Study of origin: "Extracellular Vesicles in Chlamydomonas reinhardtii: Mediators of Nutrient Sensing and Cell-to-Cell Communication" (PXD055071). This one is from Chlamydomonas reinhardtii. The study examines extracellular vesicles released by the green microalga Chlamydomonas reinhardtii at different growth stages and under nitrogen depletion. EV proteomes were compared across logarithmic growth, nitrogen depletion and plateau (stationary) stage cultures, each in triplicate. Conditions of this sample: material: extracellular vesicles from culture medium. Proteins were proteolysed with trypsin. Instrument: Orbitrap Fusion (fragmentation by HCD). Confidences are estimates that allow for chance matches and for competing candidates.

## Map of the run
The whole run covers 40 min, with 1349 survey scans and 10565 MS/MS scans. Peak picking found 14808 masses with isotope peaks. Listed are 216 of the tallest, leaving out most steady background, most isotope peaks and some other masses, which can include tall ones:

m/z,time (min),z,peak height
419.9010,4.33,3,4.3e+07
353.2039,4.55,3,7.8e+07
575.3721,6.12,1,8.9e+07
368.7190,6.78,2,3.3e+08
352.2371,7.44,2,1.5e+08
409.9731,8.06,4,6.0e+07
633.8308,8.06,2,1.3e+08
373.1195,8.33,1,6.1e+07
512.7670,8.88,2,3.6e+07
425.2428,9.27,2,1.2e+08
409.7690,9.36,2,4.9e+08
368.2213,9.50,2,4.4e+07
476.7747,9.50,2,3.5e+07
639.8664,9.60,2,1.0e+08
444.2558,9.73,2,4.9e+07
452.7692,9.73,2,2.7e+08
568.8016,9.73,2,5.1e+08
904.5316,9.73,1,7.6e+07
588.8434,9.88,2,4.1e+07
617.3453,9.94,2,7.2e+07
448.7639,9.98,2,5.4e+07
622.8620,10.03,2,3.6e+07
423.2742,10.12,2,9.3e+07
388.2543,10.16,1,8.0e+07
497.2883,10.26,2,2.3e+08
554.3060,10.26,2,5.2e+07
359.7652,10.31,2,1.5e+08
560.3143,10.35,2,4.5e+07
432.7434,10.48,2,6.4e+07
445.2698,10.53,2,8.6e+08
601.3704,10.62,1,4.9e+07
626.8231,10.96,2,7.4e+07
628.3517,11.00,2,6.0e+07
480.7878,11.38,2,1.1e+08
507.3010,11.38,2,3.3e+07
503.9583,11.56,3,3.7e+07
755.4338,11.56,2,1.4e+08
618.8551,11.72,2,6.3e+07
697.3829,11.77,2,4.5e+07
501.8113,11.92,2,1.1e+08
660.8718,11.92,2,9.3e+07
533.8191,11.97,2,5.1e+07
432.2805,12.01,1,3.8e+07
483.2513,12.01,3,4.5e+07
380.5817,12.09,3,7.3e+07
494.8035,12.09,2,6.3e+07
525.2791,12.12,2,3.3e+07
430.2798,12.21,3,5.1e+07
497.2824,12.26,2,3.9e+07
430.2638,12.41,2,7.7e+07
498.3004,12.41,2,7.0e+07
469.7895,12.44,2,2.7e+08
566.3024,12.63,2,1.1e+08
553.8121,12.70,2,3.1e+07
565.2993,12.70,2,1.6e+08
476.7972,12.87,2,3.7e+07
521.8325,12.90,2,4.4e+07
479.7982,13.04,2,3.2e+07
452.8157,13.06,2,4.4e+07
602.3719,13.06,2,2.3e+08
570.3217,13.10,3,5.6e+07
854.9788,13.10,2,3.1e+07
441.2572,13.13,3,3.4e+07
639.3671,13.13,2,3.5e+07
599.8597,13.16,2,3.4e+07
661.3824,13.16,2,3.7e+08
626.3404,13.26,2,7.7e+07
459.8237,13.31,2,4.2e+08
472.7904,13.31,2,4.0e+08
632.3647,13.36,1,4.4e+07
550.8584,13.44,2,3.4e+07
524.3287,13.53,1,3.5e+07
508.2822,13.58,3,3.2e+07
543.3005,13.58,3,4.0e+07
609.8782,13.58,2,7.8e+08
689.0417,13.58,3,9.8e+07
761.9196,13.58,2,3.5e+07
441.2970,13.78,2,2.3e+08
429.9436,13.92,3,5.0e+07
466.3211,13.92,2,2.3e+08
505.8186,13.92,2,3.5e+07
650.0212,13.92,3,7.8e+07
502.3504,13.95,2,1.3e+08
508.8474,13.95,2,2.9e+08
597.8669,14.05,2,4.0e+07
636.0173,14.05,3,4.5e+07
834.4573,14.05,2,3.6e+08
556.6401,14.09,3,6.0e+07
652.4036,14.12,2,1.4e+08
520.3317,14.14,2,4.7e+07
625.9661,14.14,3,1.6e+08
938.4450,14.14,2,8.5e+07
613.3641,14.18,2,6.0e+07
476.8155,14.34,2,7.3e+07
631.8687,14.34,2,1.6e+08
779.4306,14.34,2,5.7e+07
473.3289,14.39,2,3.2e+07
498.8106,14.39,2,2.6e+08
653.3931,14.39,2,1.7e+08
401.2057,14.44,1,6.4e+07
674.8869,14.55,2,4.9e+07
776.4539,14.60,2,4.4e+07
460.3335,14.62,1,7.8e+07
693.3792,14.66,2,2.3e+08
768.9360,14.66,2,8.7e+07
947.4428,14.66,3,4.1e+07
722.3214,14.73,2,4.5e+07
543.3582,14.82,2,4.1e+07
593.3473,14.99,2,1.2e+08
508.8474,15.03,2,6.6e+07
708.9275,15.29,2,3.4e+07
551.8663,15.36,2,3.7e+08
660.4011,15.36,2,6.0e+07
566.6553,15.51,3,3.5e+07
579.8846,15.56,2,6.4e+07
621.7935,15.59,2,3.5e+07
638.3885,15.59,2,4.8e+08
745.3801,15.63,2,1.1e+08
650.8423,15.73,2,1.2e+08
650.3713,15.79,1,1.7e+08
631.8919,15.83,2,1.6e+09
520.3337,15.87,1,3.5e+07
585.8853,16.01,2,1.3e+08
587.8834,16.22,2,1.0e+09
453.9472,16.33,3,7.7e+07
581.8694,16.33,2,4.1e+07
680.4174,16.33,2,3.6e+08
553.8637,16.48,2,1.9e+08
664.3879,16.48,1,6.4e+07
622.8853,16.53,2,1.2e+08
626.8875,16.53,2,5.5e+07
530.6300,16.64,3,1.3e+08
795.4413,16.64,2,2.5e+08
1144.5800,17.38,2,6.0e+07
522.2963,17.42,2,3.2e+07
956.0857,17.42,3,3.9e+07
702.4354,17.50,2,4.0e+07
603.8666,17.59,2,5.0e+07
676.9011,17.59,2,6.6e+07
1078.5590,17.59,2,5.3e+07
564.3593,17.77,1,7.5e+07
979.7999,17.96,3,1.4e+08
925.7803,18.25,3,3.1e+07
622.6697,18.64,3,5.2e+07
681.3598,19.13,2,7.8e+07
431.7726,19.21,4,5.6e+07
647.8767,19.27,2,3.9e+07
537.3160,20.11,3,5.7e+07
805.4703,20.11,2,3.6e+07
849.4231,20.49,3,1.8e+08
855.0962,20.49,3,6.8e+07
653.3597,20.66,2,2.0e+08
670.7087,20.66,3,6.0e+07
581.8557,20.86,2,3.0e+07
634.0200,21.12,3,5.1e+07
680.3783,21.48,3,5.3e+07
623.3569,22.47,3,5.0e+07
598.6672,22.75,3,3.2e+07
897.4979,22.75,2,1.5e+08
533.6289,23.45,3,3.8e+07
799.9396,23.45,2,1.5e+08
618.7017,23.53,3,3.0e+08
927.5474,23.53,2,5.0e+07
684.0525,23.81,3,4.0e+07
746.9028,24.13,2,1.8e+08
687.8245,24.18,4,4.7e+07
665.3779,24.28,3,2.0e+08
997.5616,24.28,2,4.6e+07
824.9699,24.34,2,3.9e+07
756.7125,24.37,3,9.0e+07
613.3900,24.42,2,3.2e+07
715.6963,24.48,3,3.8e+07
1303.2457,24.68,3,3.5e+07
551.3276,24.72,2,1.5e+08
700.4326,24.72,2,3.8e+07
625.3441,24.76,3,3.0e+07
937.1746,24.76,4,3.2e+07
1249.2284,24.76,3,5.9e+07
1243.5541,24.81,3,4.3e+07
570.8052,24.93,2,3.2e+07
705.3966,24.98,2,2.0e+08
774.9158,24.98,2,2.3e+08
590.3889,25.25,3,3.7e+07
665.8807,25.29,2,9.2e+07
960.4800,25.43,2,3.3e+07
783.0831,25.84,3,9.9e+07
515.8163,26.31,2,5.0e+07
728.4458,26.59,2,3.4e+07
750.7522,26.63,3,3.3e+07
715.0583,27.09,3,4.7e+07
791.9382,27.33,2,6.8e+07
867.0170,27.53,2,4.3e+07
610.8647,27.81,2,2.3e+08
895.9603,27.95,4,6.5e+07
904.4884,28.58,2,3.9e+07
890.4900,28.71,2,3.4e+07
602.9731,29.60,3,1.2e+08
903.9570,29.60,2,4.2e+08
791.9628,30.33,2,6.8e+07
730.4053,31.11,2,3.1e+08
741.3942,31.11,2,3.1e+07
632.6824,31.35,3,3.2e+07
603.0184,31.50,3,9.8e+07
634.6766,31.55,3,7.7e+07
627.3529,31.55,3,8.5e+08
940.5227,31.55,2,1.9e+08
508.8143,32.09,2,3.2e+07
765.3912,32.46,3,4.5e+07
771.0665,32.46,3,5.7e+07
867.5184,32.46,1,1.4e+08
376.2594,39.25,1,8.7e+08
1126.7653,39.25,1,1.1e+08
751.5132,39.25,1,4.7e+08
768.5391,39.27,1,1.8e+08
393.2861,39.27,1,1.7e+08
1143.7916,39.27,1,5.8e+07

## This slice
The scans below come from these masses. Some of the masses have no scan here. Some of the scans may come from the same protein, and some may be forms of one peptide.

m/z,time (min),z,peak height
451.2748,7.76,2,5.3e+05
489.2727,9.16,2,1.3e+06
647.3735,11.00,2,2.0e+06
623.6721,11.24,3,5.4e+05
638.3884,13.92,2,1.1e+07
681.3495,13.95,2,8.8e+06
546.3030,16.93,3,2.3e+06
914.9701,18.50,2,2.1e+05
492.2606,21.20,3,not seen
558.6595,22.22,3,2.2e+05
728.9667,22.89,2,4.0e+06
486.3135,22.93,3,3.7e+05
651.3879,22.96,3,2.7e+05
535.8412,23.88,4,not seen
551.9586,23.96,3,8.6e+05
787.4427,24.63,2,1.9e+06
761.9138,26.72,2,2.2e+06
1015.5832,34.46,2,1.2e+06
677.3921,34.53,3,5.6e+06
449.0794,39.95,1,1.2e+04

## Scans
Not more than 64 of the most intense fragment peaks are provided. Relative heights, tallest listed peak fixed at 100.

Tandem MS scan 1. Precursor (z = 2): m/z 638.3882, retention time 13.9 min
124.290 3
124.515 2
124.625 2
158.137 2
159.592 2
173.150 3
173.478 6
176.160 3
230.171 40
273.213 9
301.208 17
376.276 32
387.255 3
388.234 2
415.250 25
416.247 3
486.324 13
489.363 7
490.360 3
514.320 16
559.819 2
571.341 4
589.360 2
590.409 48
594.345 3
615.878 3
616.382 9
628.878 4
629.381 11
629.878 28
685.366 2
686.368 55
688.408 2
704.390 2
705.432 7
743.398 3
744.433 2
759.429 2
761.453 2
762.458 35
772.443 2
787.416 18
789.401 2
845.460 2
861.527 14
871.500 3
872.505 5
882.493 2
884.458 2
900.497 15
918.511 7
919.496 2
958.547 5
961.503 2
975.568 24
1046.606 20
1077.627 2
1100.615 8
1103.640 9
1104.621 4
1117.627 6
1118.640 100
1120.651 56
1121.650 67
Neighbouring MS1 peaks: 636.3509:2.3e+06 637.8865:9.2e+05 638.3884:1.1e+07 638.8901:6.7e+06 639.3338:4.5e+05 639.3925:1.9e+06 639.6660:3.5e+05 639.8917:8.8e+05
Labelled peaks: {"230.17": "whole tag", "273.21": "a1", "301.21": "b1", "376.28": "y1", "387.26": "a2", "415.25": "b2", "486.32": "a3", "489.36": "y2", "514.32": "b3", "571.34": "b4", "590.41": "y3", "629.38": "precursor-H2O²⁺", "629.88": "precursor-NH3²⁺", "686.37": "b5", "688.41": "y4-NH3", "705.43": "y4", "762.46": "y5", "787.42": "b6", "861.53": "y6", "872.51": "a7", "882.49": "b7-H2O", "900.50": "b7", "958.55": "y7-NH3", "975.57": "y7"}
Suggested sequence: (+229.16)-ANVGDTIK(+229.16), 99%

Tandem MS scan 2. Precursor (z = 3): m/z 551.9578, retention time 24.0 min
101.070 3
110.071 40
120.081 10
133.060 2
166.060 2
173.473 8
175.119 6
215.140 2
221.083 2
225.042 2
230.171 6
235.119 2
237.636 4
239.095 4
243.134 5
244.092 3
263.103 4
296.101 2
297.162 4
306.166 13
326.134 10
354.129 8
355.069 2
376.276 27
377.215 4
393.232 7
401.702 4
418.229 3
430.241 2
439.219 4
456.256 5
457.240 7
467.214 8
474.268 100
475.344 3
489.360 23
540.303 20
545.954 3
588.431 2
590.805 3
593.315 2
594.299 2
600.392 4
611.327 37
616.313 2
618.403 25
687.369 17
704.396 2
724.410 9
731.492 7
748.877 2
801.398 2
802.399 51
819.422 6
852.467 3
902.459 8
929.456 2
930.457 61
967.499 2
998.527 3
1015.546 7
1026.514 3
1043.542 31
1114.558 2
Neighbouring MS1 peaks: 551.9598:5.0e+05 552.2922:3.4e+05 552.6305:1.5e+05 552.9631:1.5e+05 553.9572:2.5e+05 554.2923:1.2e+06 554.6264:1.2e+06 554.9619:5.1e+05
Labelled peaks: {"101.07": "Imm-Q", "110.07": "Imm-H", "120.08": "Imm-F", "175.12": "y1", "230.17": "whole tag", "235.12": "int HP", "237.64": "y4²⁺", "244.09": "int DQ", "263.10": "int FD", "297.16": "y5-H2O²⁺", "306.17": "y5²⁺", "377.22": "y3", "393.23": "b1", "418.23": "y7-NH3²⁺", "456.26": "y4-H2O", "457.24": "y4-NH3", "474.27": "y4", "540.30": "b2", "545.95": "precursor-H2O³⁺", "590.81": "b7²⁺", "593.32": "y5-H2O", "594.30": "y5-NH3", "611.33": "y5", "687.37": "b3", "724.41": "y6", "802.40": "b4", "852.47": "y7", "902.46": "a5", "930.46": "b5", "967.50": "y8", "1015.55": "a6", "1026.51": "b6-NH3", "1043.54": "b6", "1114.56": "y9"}
Suggested sequence: (+229.16)-YFFDQIHPTTR, 99%

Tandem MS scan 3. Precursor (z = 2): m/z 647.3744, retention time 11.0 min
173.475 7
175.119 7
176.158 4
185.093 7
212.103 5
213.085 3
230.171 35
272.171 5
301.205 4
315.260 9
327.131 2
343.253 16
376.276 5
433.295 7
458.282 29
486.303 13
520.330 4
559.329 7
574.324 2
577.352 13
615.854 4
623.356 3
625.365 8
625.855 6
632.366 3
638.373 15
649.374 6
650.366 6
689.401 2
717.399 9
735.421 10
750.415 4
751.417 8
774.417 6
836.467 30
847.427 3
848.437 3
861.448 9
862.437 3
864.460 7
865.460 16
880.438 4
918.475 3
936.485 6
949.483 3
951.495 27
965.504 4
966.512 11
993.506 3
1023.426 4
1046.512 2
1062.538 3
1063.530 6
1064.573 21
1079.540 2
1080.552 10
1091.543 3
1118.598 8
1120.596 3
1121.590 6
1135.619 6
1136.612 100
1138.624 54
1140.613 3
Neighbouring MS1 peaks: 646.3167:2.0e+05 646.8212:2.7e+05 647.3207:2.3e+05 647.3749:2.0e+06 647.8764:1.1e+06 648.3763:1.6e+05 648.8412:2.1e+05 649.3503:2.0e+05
Labelled peaks: {"230.17": "whole tag", "315.26": "a1", "343.25": "b1", "376.28": "y1", "433.30": "y2", "458.28": "b2", "520.33": "y3", "559.33": "b3", "577.35": "y4", "638.37": "precursor-H2O²⁺", "689.40": "a5", "717.40": "b5", "735.42": "y6", "774.42": "b6", "836.47": "y7", "861.45": "b7", "918.48": "b8", "951.50": "y8"}
Suggested sequence: (+229.16)-IDTSAGSGK(+229.16), 95%

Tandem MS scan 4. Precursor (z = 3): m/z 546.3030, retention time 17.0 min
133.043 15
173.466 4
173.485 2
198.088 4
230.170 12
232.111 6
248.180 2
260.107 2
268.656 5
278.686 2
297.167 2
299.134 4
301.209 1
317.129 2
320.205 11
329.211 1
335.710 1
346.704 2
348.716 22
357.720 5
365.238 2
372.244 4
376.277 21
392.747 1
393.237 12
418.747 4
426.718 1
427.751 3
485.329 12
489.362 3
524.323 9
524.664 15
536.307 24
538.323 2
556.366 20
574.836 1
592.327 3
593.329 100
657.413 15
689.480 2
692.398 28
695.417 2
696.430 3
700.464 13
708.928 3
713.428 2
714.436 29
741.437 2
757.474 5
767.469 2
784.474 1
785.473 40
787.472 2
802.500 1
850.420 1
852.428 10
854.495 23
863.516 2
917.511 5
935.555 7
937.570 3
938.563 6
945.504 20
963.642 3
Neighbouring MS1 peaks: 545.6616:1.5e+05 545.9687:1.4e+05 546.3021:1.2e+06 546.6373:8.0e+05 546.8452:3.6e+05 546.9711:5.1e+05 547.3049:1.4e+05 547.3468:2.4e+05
Labelled peaks: {"133.04": "Imm-C(cam)", "230.17": "whole tag", "232.11": "int C(+57.02)V-CO", "260.11": "int C(+57.02)V", "268.66": "y2²⁺", "297.17": "y3²⁺", "301.21": "b1", "317.13": "int C(+57.02)VG", "346.70": "y4²⁺", "372.24": "b2", "376.28": "y1", "426.72": "y5²⁺", "485.33": "b3", "536.31": "y2", "556.37": "b4", "593.33": "y3", "657.41": "b5", "692.40": "y4", "696.43": "b6-H2O", "714.44": "b6", "757.47": "a7", "767.47": "b7-H2O", "785.47": "b7", "852.43": "y5", "917.51": "a8", "945.50": "b8"}
Suggested sequence: (+229.16)-AALATGAC(+57.02)VGC(+57.02)K(+229.16), 99%

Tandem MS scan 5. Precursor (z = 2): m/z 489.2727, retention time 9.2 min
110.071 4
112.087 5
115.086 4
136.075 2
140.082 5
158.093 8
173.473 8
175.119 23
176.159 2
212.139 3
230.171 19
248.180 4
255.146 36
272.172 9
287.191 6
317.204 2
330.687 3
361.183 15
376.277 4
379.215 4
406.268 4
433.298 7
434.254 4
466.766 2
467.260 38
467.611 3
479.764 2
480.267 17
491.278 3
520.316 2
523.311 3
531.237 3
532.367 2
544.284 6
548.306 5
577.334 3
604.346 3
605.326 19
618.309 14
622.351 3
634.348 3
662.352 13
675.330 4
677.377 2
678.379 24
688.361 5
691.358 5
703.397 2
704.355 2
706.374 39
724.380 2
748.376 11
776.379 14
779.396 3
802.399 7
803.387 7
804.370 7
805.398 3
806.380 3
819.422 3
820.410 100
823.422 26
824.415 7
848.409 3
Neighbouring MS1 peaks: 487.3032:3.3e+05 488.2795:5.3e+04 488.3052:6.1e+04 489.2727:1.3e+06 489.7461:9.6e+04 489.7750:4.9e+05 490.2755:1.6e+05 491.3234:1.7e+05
Labelled peaks: {"112.09": "Imm-R-NH3", "158.09": "y1-NH3", "175.12": "y1", "230.17": "whole tag", "255.15": "y2-NH3", "272.17": "y2", "287.19": "b1", "406.27": "a2", "480.27": "precursor-H2O²⁺", "491.28": "b3", "544.28": "y6", "548.31": "b4", "577.33": "a5", "605.33": "b5", "678.38": "a6", "688.36": "b6-H2O", "691.36": "y7", "706.37": "b6"}
Suggested sequence: (+229.16)-GFGGGTPR, 95%

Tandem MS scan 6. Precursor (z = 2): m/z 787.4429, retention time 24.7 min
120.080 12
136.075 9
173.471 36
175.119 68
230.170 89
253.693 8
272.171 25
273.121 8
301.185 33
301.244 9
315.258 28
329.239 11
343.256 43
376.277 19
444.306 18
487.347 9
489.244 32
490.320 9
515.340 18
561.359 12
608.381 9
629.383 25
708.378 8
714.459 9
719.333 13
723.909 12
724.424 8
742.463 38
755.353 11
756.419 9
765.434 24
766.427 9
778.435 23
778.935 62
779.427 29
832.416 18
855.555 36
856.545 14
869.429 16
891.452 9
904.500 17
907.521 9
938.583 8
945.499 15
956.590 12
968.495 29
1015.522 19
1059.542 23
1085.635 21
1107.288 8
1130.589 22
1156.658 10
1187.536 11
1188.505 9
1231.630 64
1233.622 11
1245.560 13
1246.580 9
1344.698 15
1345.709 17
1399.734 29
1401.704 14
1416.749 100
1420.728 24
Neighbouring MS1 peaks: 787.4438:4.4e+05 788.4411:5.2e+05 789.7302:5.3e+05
Labelled peaks: {"175.12": "y1", "230.17": "whole tag", "273.12": "y2-NH3", "315.26": "a1", "343.26": "b1", "444.31": "b2", "487.35": "a3", "489.24": "y5", "515.34": "b3", "629.38": "b4", "719.33": "y7", "742.46": "b5", "778.44": "precursor-H2O²⁺", "778.94": "precursor-NH3²⁺", "832.42": "y8", "855.56": "b6", "938.58": "b7-H2O", "945.50": "y9", "956.59": "b7", "1059.54": "y10", "1085.64": "b8", "1130.59": "y11", "1231.63": "y12"}
Suggested sequence: (+229.16)-LTANLITEAGADR, 99%

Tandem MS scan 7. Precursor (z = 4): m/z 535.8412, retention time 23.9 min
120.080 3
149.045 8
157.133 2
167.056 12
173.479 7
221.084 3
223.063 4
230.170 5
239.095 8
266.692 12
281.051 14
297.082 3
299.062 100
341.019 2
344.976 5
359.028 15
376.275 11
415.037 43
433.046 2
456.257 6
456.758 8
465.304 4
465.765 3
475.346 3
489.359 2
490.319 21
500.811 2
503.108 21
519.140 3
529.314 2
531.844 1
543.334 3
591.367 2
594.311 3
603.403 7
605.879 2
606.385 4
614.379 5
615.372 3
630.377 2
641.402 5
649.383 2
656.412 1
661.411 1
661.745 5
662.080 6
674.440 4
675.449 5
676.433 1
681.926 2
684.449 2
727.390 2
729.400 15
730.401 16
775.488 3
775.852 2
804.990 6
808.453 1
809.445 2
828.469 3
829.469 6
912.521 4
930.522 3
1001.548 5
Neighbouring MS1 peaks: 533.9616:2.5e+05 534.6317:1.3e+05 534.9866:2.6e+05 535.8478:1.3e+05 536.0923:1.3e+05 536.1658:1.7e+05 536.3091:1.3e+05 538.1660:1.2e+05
Labelled peaks: {"230.17": "whole tag", "266.69": "y2²⁺", "465.30": "b4²⁺", "500.81": "b5²⁺", "605.88": "b7²⁺", "606.39": "y9²⁺", "630.38": "y3-NH3", "641.40": "b8²⁺", "804.99": "b11²⁺"}
Suggested sequence: (+229.16)-K(+229.16)LNDAPLAIVDK(+229.16)R, 90%

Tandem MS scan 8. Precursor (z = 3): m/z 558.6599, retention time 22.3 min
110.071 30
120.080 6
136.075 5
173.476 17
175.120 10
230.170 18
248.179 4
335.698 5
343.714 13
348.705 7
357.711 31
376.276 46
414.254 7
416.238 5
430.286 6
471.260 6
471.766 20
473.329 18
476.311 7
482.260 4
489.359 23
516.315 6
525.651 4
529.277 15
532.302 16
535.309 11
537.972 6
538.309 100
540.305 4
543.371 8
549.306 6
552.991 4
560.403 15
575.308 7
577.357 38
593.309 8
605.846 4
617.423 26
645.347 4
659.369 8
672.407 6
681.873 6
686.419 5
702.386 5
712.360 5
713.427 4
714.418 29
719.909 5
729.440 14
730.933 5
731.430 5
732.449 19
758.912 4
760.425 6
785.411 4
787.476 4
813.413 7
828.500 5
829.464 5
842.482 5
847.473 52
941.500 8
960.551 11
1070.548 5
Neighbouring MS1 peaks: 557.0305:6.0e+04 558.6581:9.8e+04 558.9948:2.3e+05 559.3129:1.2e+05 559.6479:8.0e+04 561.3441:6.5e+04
Labelled peaks: {"110.07": "Imm-H", "120.08": "Imm-F", "230.17": "whole tag", "348.71": "b4-H2O²⁺", "357.71": "b4²⁺", "376.28": "y1", "414.25": "b5²⁺", "471.77": "b6²⁺", "476.31": "b2", "489.36": "y2", "529.28": "b7²⁺", "540.31": "y8-H2O²⁺", "543.37": "y3-NH3", "549.31": "y8²⁺", "552.99": "precursor-NH3³⁺", "560.40": "y3", "577.36": "b3", "593.31": "b9²⁺", "617.42": "y4", "686.42": "a4", "714.42": "b4", "732.45": "y5", "829.46": "y6-H2O", "847.47": "y6", "960.55": "y7"}
Suggested sequence: (+229.16)-FVTHIDDGAIK(+229.16), 99%

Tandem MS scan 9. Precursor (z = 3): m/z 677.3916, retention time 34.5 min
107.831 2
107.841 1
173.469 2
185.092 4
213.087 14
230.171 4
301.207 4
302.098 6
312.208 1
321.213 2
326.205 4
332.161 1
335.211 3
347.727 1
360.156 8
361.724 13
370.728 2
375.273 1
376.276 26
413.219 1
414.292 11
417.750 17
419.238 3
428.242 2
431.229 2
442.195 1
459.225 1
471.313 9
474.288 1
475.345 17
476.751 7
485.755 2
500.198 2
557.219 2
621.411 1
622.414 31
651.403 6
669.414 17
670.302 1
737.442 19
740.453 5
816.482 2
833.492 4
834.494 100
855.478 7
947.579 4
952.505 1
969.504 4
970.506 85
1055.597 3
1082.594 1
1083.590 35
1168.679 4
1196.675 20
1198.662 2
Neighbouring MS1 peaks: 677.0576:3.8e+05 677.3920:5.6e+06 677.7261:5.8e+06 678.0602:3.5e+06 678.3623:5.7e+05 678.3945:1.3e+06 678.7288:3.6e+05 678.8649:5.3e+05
Labelled peaks: {"185.09": "int PD-CO", "213.09": "int PD", "230.17": "whole tag", "301.21": "b1", "302.10": "int ADD", "360.16": "int PDF", "376.28": "y1", "414.29": "b2", "417.75": "y5²⁺", "459.23": "int PDFV", "471.31": "b3", "474.29": "y6²⁺", "475.35": "y2", "500.20": "int PTADD", "622.41": "y3", "651.40": "b5-H2O", "669.41": "b5", "737.44": "y4", "740.45": "b6", "816.48": "y5-H2O", "834.49": "y5", "855.48": "b7", "947.58": "y6", "970.51": "b8", "1055.60": "a9", "1083.59": "b9", "1168.68": "a10", "1196.68": "b10"}
Suggested sequence: (+229.16)-AIGPTADDLLPDFVK(+229.16), 99%

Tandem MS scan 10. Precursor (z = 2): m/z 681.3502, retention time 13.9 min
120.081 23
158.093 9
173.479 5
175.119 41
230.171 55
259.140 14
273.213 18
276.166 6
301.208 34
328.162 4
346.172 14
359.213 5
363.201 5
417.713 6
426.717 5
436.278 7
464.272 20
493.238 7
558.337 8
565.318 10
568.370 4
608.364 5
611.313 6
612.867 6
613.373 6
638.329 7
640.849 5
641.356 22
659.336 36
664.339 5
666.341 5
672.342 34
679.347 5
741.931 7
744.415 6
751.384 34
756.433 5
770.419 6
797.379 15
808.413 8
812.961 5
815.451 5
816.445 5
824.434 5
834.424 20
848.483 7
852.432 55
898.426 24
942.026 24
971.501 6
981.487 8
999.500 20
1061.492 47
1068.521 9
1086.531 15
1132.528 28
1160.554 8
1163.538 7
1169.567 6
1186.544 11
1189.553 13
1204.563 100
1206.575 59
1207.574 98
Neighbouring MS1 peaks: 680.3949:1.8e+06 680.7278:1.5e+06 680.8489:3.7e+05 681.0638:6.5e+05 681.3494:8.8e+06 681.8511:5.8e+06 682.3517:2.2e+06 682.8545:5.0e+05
Labelled peaks: {"120.08": "Imm-F", "158.09": "y1-NH3", "175.12": "y1", "230.17": "whole tag", "259.14": "y2-NH3", "273.21": "a1", "276.17": "y2", "301.21": "b1", "346.17": "y3-NH3", "363.20": "y3", "436.28": "a2", "464.27": "b2", "493.24": "y4-NH3", "565.32": "b3", "611.31": "y5", "664.34": "y6-H2O", "672.34": "precursor-H2O²⁺", "751.38": "b5", "797.38": "y7", "824.43": "a6", "834.42": "b6-H2O", "852.43": "b6", "898.43": "y8", "971.50": "a7", "981.49": "b7-H2O", "999.50": "b7", "1061.49": "y9", "1068.52": "b8-H2O", "1086.53": "b8", "1169.57": "b9-H2O"}
Suggested sequence: (+229.16)-AYTDATFSTR, 99%

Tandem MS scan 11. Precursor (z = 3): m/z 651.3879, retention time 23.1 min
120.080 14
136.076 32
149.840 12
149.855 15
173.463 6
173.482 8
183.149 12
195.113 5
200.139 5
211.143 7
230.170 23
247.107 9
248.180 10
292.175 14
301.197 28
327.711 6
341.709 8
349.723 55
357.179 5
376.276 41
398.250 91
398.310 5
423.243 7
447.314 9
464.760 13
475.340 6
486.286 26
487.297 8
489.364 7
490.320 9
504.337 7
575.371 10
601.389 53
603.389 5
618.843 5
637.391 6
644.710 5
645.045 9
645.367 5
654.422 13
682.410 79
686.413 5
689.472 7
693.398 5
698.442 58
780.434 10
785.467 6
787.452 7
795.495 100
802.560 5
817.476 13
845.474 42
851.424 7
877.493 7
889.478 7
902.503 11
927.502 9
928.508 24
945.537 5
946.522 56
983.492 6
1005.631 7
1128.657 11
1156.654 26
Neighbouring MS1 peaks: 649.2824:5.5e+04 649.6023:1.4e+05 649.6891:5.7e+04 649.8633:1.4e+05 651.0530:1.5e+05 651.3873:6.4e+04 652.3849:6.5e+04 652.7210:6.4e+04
Labelled peaks: {"136.08": "Imm-Y", "183.15": "int PL-CO", "195.11": "int PP", "211.14": "int PL", "230.17": "whole tag", "301.20": "y3²⁺", "349.72": "y4²⁺", "376.28": "y1", "398.25": "y5²⁺", "486.29": "b4", "504.34": "y2", "601.39": "y3", "645.05": "precursor-H2O³⁺", "682.41": "b6", "698.44": "y4", "795.50": "y5", "817.48": "a7", "845.47": "b7", "928.51": "b8-H2O", "946.52": "b8", "1005.63": "y7", "1128.66": "a10", "1156.65": "b10"}
Suggested sequence: (+229.16)-AAGGPVYTPLPPPQK(+229.16) picked at isotope +1, 99%

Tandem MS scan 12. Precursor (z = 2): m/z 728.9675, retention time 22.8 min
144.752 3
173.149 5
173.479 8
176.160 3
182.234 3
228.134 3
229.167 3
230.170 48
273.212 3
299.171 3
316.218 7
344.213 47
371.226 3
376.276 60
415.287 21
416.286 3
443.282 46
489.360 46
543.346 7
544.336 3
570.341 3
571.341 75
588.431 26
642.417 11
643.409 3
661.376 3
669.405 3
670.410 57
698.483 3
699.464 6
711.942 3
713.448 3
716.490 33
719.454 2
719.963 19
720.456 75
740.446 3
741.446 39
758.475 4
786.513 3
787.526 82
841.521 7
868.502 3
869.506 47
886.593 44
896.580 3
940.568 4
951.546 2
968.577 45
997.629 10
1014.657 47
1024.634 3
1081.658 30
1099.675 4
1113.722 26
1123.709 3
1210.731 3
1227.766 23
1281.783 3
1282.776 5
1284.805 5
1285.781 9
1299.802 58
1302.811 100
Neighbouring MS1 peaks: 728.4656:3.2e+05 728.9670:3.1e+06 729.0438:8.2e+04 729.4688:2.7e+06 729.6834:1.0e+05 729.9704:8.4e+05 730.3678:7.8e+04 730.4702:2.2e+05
Labelled peaks: {"228.13": "int VQ", "230.17": "whole tag", "299.17": "int QVA", "316.22": "a1", "344.21": "b1", "376.28": "y1", "415.29": "a2", "443.28": "b2", "489.36": "y2", "543.35": "a3", "571.34": "b3", "588.43": "y3", "642.42": "a4", "670.41": "b4", "699.46": "y4-NH3", "713.45": "a5", "716.49": "y4", "719.96": "precursor-H2O²⁺", "720.46": "precursor-NH3²⁺", "741.45": "b5", "787.53": "y5", "869.51": "b6", "886.59": "y6", "951.55": "b7-NH3", "968.58": "b7", "997.63": "y7-NH3", "1014.66": "y7", "1081.66": "b8", "1113.72": "y8"}
Suggested sequence: (+229.16)-NVQVAQVLK(+229.16), 99%

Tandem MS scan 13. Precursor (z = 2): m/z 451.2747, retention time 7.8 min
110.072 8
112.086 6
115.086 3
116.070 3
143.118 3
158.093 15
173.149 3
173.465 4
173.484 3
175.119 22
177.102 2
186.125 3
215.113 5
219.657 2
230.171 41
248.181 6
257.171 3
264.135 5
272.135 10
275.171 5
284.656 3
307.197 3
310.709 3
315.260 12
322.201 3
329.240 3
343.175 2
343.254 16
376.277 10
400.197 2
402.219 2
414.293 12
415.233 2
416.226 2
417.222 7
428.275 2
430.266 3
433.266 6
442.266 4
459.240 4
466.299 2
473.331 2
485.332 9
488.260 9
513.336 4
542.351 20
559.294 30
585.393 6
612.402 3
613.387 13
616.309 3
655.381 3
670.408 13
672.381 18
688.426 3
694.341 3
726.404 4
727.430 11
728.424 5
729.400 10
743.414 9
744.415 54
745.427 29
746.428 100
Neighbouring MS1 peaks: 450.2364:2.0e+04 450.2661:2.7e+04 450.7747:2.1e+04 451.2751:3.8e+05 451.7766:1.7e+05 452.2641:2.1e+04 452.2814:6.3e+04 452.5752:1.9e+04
Labelled peaks: {"112.09": "Imm-R-NH3", "158.09": "y1-NH3", "175.12": "y1", "215.11": "y2-NH3", "230.17": "whole tag", "272.14": "y3-NH3", "315.26": "a1", "343.18": "y4-NH3", "343.25": "b1", "400.20": "y5-NH3", "414.29": "b2", "417.22": "y5", "442.27": "precursor-H2O²⁺", "485.33": "b3", "488.26": "y6", "542.35": "b4", "559.29": "y7", "585.39": "a5", "613.39": "b5", "670.41": "b6", "727.43": "b7"}
Suggested sequence: (+229.16)-LAAGAGGR, 95%

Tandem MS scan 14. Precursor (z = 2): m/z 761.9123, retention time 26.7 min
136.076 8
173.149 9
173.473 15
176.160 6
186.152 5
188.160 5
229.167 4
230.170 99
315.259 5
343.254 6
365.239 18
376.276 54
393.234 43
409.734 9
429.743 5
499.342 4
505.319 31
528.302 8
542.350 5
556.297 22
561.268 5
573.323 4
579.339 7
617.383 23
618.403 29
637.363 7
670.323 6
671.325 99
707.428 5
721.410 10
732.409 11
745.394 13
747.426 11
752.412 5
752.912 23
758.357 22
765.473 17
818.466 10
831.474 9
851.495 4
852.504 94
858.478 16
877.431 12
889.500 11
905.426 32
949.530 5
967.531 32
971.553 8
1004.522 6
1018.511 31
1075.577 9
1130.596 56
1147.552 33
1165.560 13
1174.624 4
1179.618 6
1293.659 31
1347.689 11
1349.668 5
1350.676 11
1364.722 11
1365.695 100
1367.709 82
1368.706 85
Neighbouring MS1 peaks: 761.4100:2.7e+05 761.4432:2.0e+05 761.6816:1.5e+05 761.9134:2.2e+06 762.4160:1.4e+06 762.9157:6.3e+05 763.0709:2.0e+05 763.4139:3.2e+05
Labelled peaks: {"136.08": "Imm-Y", "230.17": "whole tag", "365.24": "a1", "376.28": "y1", "393.23": "b1", "505.32": "y2", "528.30": "a2", "556.30": "b2", "618.40": "y3", "671.33": "b3", "752.91": "precursor-H2O²⁺", "758.36": "b4", "765.47": "y4", "852.50": "y5", "877.43": "a5", "905.43": "b5", "949.53": "y6-H2O", "967.53": "y6", "1018.51": "b6", "1130.60": "y7", "1147.55": "b7"}
Suggested sequence: (+229.16)-YYDSFLEK(+229.16), 99%

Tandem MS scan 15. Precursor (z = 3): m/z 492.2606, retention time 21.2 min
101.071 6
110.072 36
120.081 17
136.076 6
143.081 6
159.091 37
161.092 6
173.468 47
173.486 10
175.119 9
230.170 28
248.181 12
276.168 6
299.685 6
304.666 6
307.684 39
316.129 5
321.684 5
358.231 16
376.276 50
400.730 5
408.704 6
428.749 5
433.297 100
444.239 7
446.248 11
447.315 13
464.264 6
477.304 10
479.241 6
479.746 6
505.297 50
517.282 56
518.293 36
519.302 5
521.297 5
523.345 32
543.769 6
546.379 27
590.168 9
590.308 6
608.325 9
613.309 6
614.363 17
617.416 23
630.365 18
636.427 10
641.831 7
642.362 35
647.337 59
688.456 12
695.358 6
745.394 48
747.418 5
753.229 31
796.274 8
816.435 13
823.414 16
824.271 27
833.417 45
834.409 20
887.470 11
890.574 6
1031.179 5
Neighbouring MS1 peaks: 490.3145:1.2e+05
Labelled peaks: {"101.07": "Imm-Q", "110.07": "Imm-H", "120.08": "Imm-F", "159.09": "Imm-W", "175.12": "y1", "230.17": "whole tag", "276.17": "y2", "321.68": "b3²⁺", "358.23": "b1", "408.70": "y6-NH3²⁺", "477.30": "a2", "479.24": "b5²⁺", "479.75": "b5²⁺ isotope", "505.30": "b2", "518.29": "y4", "543.77": "b6²⁺", "614.36": "a3", "641.83": "b8-H2O²⁺", "642.36": "b3", "647.34": "y5", "833.42": "y6"}
Suggested sequence: (+229.16)-QFHWEEITR, 98%

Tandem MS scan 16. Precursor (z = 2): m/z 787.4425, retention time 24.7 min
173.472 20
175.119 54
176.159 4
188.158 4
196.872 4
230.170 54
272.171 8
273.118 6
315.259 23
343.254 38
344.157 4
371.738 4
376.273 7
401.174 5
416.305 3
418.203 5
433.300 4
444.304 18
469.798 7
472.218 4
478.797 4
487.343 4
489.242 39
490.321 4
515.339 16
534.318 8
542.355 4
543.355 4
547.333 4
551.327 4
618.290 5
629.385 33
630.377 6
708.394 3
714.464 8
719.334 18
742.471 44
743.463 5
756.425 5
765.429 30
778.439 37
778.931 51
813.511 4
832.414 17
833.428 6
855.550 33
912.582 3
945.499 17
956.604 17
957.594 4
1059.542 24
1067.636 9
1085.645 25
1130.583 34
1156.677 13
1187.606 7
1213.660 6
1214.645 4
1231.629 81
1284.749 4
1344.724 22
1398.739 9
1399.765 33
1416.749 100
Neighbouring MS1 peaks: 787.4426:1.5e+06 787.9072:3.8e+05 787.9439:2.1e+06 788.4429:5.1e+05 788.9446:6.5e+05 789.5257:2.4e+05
The same precursor as scan 6 and at about the same time. The peaks in common include that scan's y1, y5, y7, y8, y9, y10, y11 and y12.
Labelled peaks: {"175.12": "y1", "230.17": "whole tag", "273.12": "y2-NH3", "315.26": "a1", "343.25": "b1", "344.16": "y3-NH3", "401.17": "y4-NH3", "416.31": "a2", "418.20": "y4", "444.30": "b2", "472.22": "y5-NH3", "487.34": "a3", "489.24": "y5", "515.34": "b3", "618.29": "y6", "629.39": "b4", "719.33": "y7", "742.47": "b5", "778.44": "precursor-H2O²⁺", "778.93": "precursor-NH3²⁺", "832.41": "y8", "855.55": "b6", "945.50": "y9", "956.60": "b7", "1059.54": "y10", "1067.64": "b8-H2O", "1085.65": "b8", "1130.58": "y11", "1156.68": "b9", "1231.63": "y12", "1284.75": "b11", "1399.77": "b12"}
Suggested sequence: (+229.16)-LTANLITEAGADR, 99%

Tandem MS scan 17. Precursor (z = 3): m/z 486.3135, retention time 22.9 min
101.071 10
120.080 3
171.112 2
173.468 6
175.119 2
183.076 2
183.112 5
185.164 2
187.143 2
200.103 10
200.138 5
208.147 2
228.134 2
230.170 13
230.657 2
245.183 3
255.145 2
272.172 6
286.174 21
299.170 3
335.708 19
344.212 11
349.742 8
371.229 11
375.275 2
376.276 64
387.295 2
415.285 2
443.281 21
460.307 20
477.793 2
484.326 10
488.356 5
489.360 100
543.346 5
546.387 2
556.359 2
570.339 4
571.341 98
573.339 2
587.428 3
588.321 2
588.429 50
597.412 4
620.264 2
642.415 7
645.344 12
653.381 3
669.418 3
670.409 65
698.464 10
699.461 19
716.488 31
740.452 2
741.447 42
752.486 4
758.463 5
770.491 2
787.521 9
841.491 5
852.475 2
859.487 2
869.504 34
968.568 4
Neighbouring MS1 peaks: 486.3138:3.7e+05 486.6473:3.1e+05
Same neutral mass as scan 12, in a different charge state and at about the same time. Recurring here: that scan's b5, b6, b7, y1, y2, y3, y4 and y5.
Labelled peaks: {"101.07": "Imm-Q", "171.11": "int VA", "200.10": "int AQ", "200.14": "int VQ-CO", "228.13": "int VQ", "230.17": "whole tag", "245.18": "y2²⁺", "299.17": "int QVA", "344.21": "b1", "376.28": "y1", "415.29": "a2", "443.28": "b2", "489.36": "y2", "543.35": "a3", "571.34": "b3", "588.43": "y3", "642.42": "a4", "653.38": "b4-NH3", "670.41": "b4", "699.46": "y4-NH3", "716.49": "y4", "741.45": "b5", "770.49": "y5-NH3", "787.52": "y5", "852.48": "b6-NH3", "869.50": "b6", "968.57": "b7"}
Suggested sequence: (+229.16)-NVQVAQVLK(+229.16), 99%

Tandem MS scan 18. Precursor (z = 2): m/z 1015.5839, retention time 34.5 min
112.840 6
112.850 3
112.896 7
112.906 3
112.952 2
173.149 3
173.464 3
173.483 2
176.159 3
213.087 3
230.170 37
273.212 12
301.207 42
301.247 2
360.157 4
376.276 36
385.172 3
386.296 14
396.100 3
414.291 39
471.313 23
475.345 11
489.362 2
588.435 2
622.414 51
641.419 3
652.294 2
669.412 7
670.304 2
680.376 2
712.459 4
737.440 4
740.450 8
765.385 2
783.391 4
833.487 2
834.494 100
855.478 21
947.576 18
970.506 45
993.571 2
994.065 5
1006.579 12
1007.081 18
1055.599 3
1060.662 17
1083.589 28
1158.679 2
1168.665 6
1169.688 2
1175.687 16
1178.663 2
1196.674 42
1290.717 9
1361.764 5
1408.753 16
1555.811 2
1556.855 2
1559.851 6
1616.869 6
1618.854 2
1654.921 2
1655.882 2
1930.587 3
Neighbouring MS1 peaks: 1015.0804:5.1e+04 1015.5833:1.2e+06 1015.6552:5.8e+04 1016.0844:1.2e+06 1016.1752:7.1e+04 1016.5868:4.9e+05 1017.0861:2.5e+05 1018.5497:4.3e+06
The same neutral mass as scan 9, in a different charge state and at about the same time. Shared peaks include that scan's b9, b10, y1, y2, y3, y4, y5 and y6.
Labelled peaks: {"213.09": "int PD", "230.17": "whole tag", "273.21": "a1", "301.21": "b1", "360.16": "int PDF", "376.28": "y1", "385.17": "int PTAD", "386.30": "a2", "414.29": "b2", "471.31": "b3", "475.35": "y2", "622.41": "y3", "641.42": "a5", "669.41": "b5", "712.46": "a6", "737.44": "y4", "740.45": "b6", "834.49": "y5", "855.48": "b7", "947.58": "y6", "970.51": "b8", "1006.58": "precursor-H2O²⁺", "1007.08": "precursor-H2O²⁺ isotope", "1055.60": "a9", "1060.66": "y7", "1083.59": "b9", "1175.69": "y8", "1178.66": "b10-H2O", "1196.67": "b10", "1290.72": "y9", "1361.76": "y10", "1408.75": "b12", "1555.81": "b13", "1559.85": "y12", "1616.87": "y13"}
Suggested sequence: (+229.16)-AIGPTADDLLPDFVK(+229.16), 99%

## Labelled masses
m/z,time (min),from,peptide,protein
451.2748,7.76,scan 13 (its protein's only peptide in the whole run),(+229.16)-LAAGAGGR,Uncharacterized protein (A0A2K3DTP8) (rests on one peptide)
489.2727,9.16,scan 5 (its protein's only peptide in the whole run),(+229.16)-GFGGGTPR,ABC transporter domain-containing protein (A0A2K3CSF0) (rests on one peptide)
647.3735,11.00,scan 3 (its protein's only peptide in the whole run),(+229.16)-IDTSAGSGK(+229.16),RRM domain-containing protein (A0A2K3DNK6) (rests on one peptide)
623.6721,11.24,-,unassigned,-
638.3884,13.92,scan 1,(+229.16)-ANVGDTIK(+229.16),FOX1
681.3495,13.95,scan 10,(+229.16)-AYTDATFSTR,FOX1
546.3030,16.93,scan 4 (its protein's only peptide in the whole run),(+229.16)-AALATGAC(+57.02)VGC(+57.02)K(+229.16),Uncharacterized protein (A0A2K3DR00) (rests on one peptide)
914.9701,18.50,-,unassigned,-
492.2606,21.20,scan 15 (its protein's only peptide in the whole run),(+229.16)-QFHWEEITR,Sulfatase N-terminal domain-containing protein (A0A2K3D9Z1) (rests on one peptide)
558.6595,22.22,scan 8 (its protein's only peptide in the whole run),(+229.16)-FVTHIDDGAIK(+229.16),Methyltransferase type 11 domain-containing protein (A0A2K3DPB0) (rests on one peptide)
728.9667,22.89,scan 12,(+229.16)-NVQVAQVLK(+229.16),Chitin-binding type-2 domain-containing protein (A0A2K3DGN6)
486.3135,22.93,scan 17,(+229.16)-NVQVAQVLK(+229.16),Chitin-binding type-2 domain-containing protein (A0A2K3DGN6)
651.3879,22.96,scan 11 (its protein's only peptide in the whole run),(+229.16)-AAGGPVYTPLPPPQK(+229.16) picked at isotope +1,CN hydrolase domain-containing protein (A0A2K3D7T0) (rests on one peptide)
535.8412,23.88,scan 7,(+229.16)-K(+229.16)LNDAPLAIVDK(+229.16)R,ribose-phosphate diphosphokinase (A0A2K3DHX3)
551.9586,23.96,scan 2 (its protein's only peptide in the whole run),(+229.16)-YFFDQIHPTTR,Uncharacterized protein (A8J3V5) (rests on one peptide)
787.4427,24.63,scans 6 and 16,(+229.16)-LTANLITEAGADR,ribose-phosphate diphosphokinase (A0A2K3DHX3)
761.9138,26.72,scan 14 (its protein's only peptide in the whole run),(+229.16)-YYDSFLEK(+229.16),non-specific serine/threonine protein kinase (Q6UPR2) (rests on one peptide)
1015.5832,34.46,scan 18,(+229.16)-AIGPTADDLLPDFVK(+229.16),Chitin-binding type-2 domain-containing protein (A0A2K3DGN6)
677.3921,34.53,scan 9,(+229.16)-AIGPTADDLLPDFVK(+229.16),Chitin-binding type-2 domain-containing protein (A0A2K3DGN6)
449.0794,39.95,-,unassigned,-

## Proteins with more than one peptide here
- Scans 1 and 10: 2 peptides of Ferroxidase-like protein (FOX1, Q8LL91). These scans cover residues 518-525 and 857-866 of its 1142 residues.
- Scans 6, 7 and 16: 2 peptides of ribose-phosphate diphosphokinase (CHLRE_08g378850v5, A0A2K3DHX3). These scans cover residues 213-225 and 286-298 of its 416 residues.
- Scans 9, 12, 17 and 18: 2 peptides of Chitin-binding type-2 domain-containing protein (CHLRE_08g363100v5, A0A2K3DGN6). These scans cover residues 429-443 and 652-660 of its 1838 residues.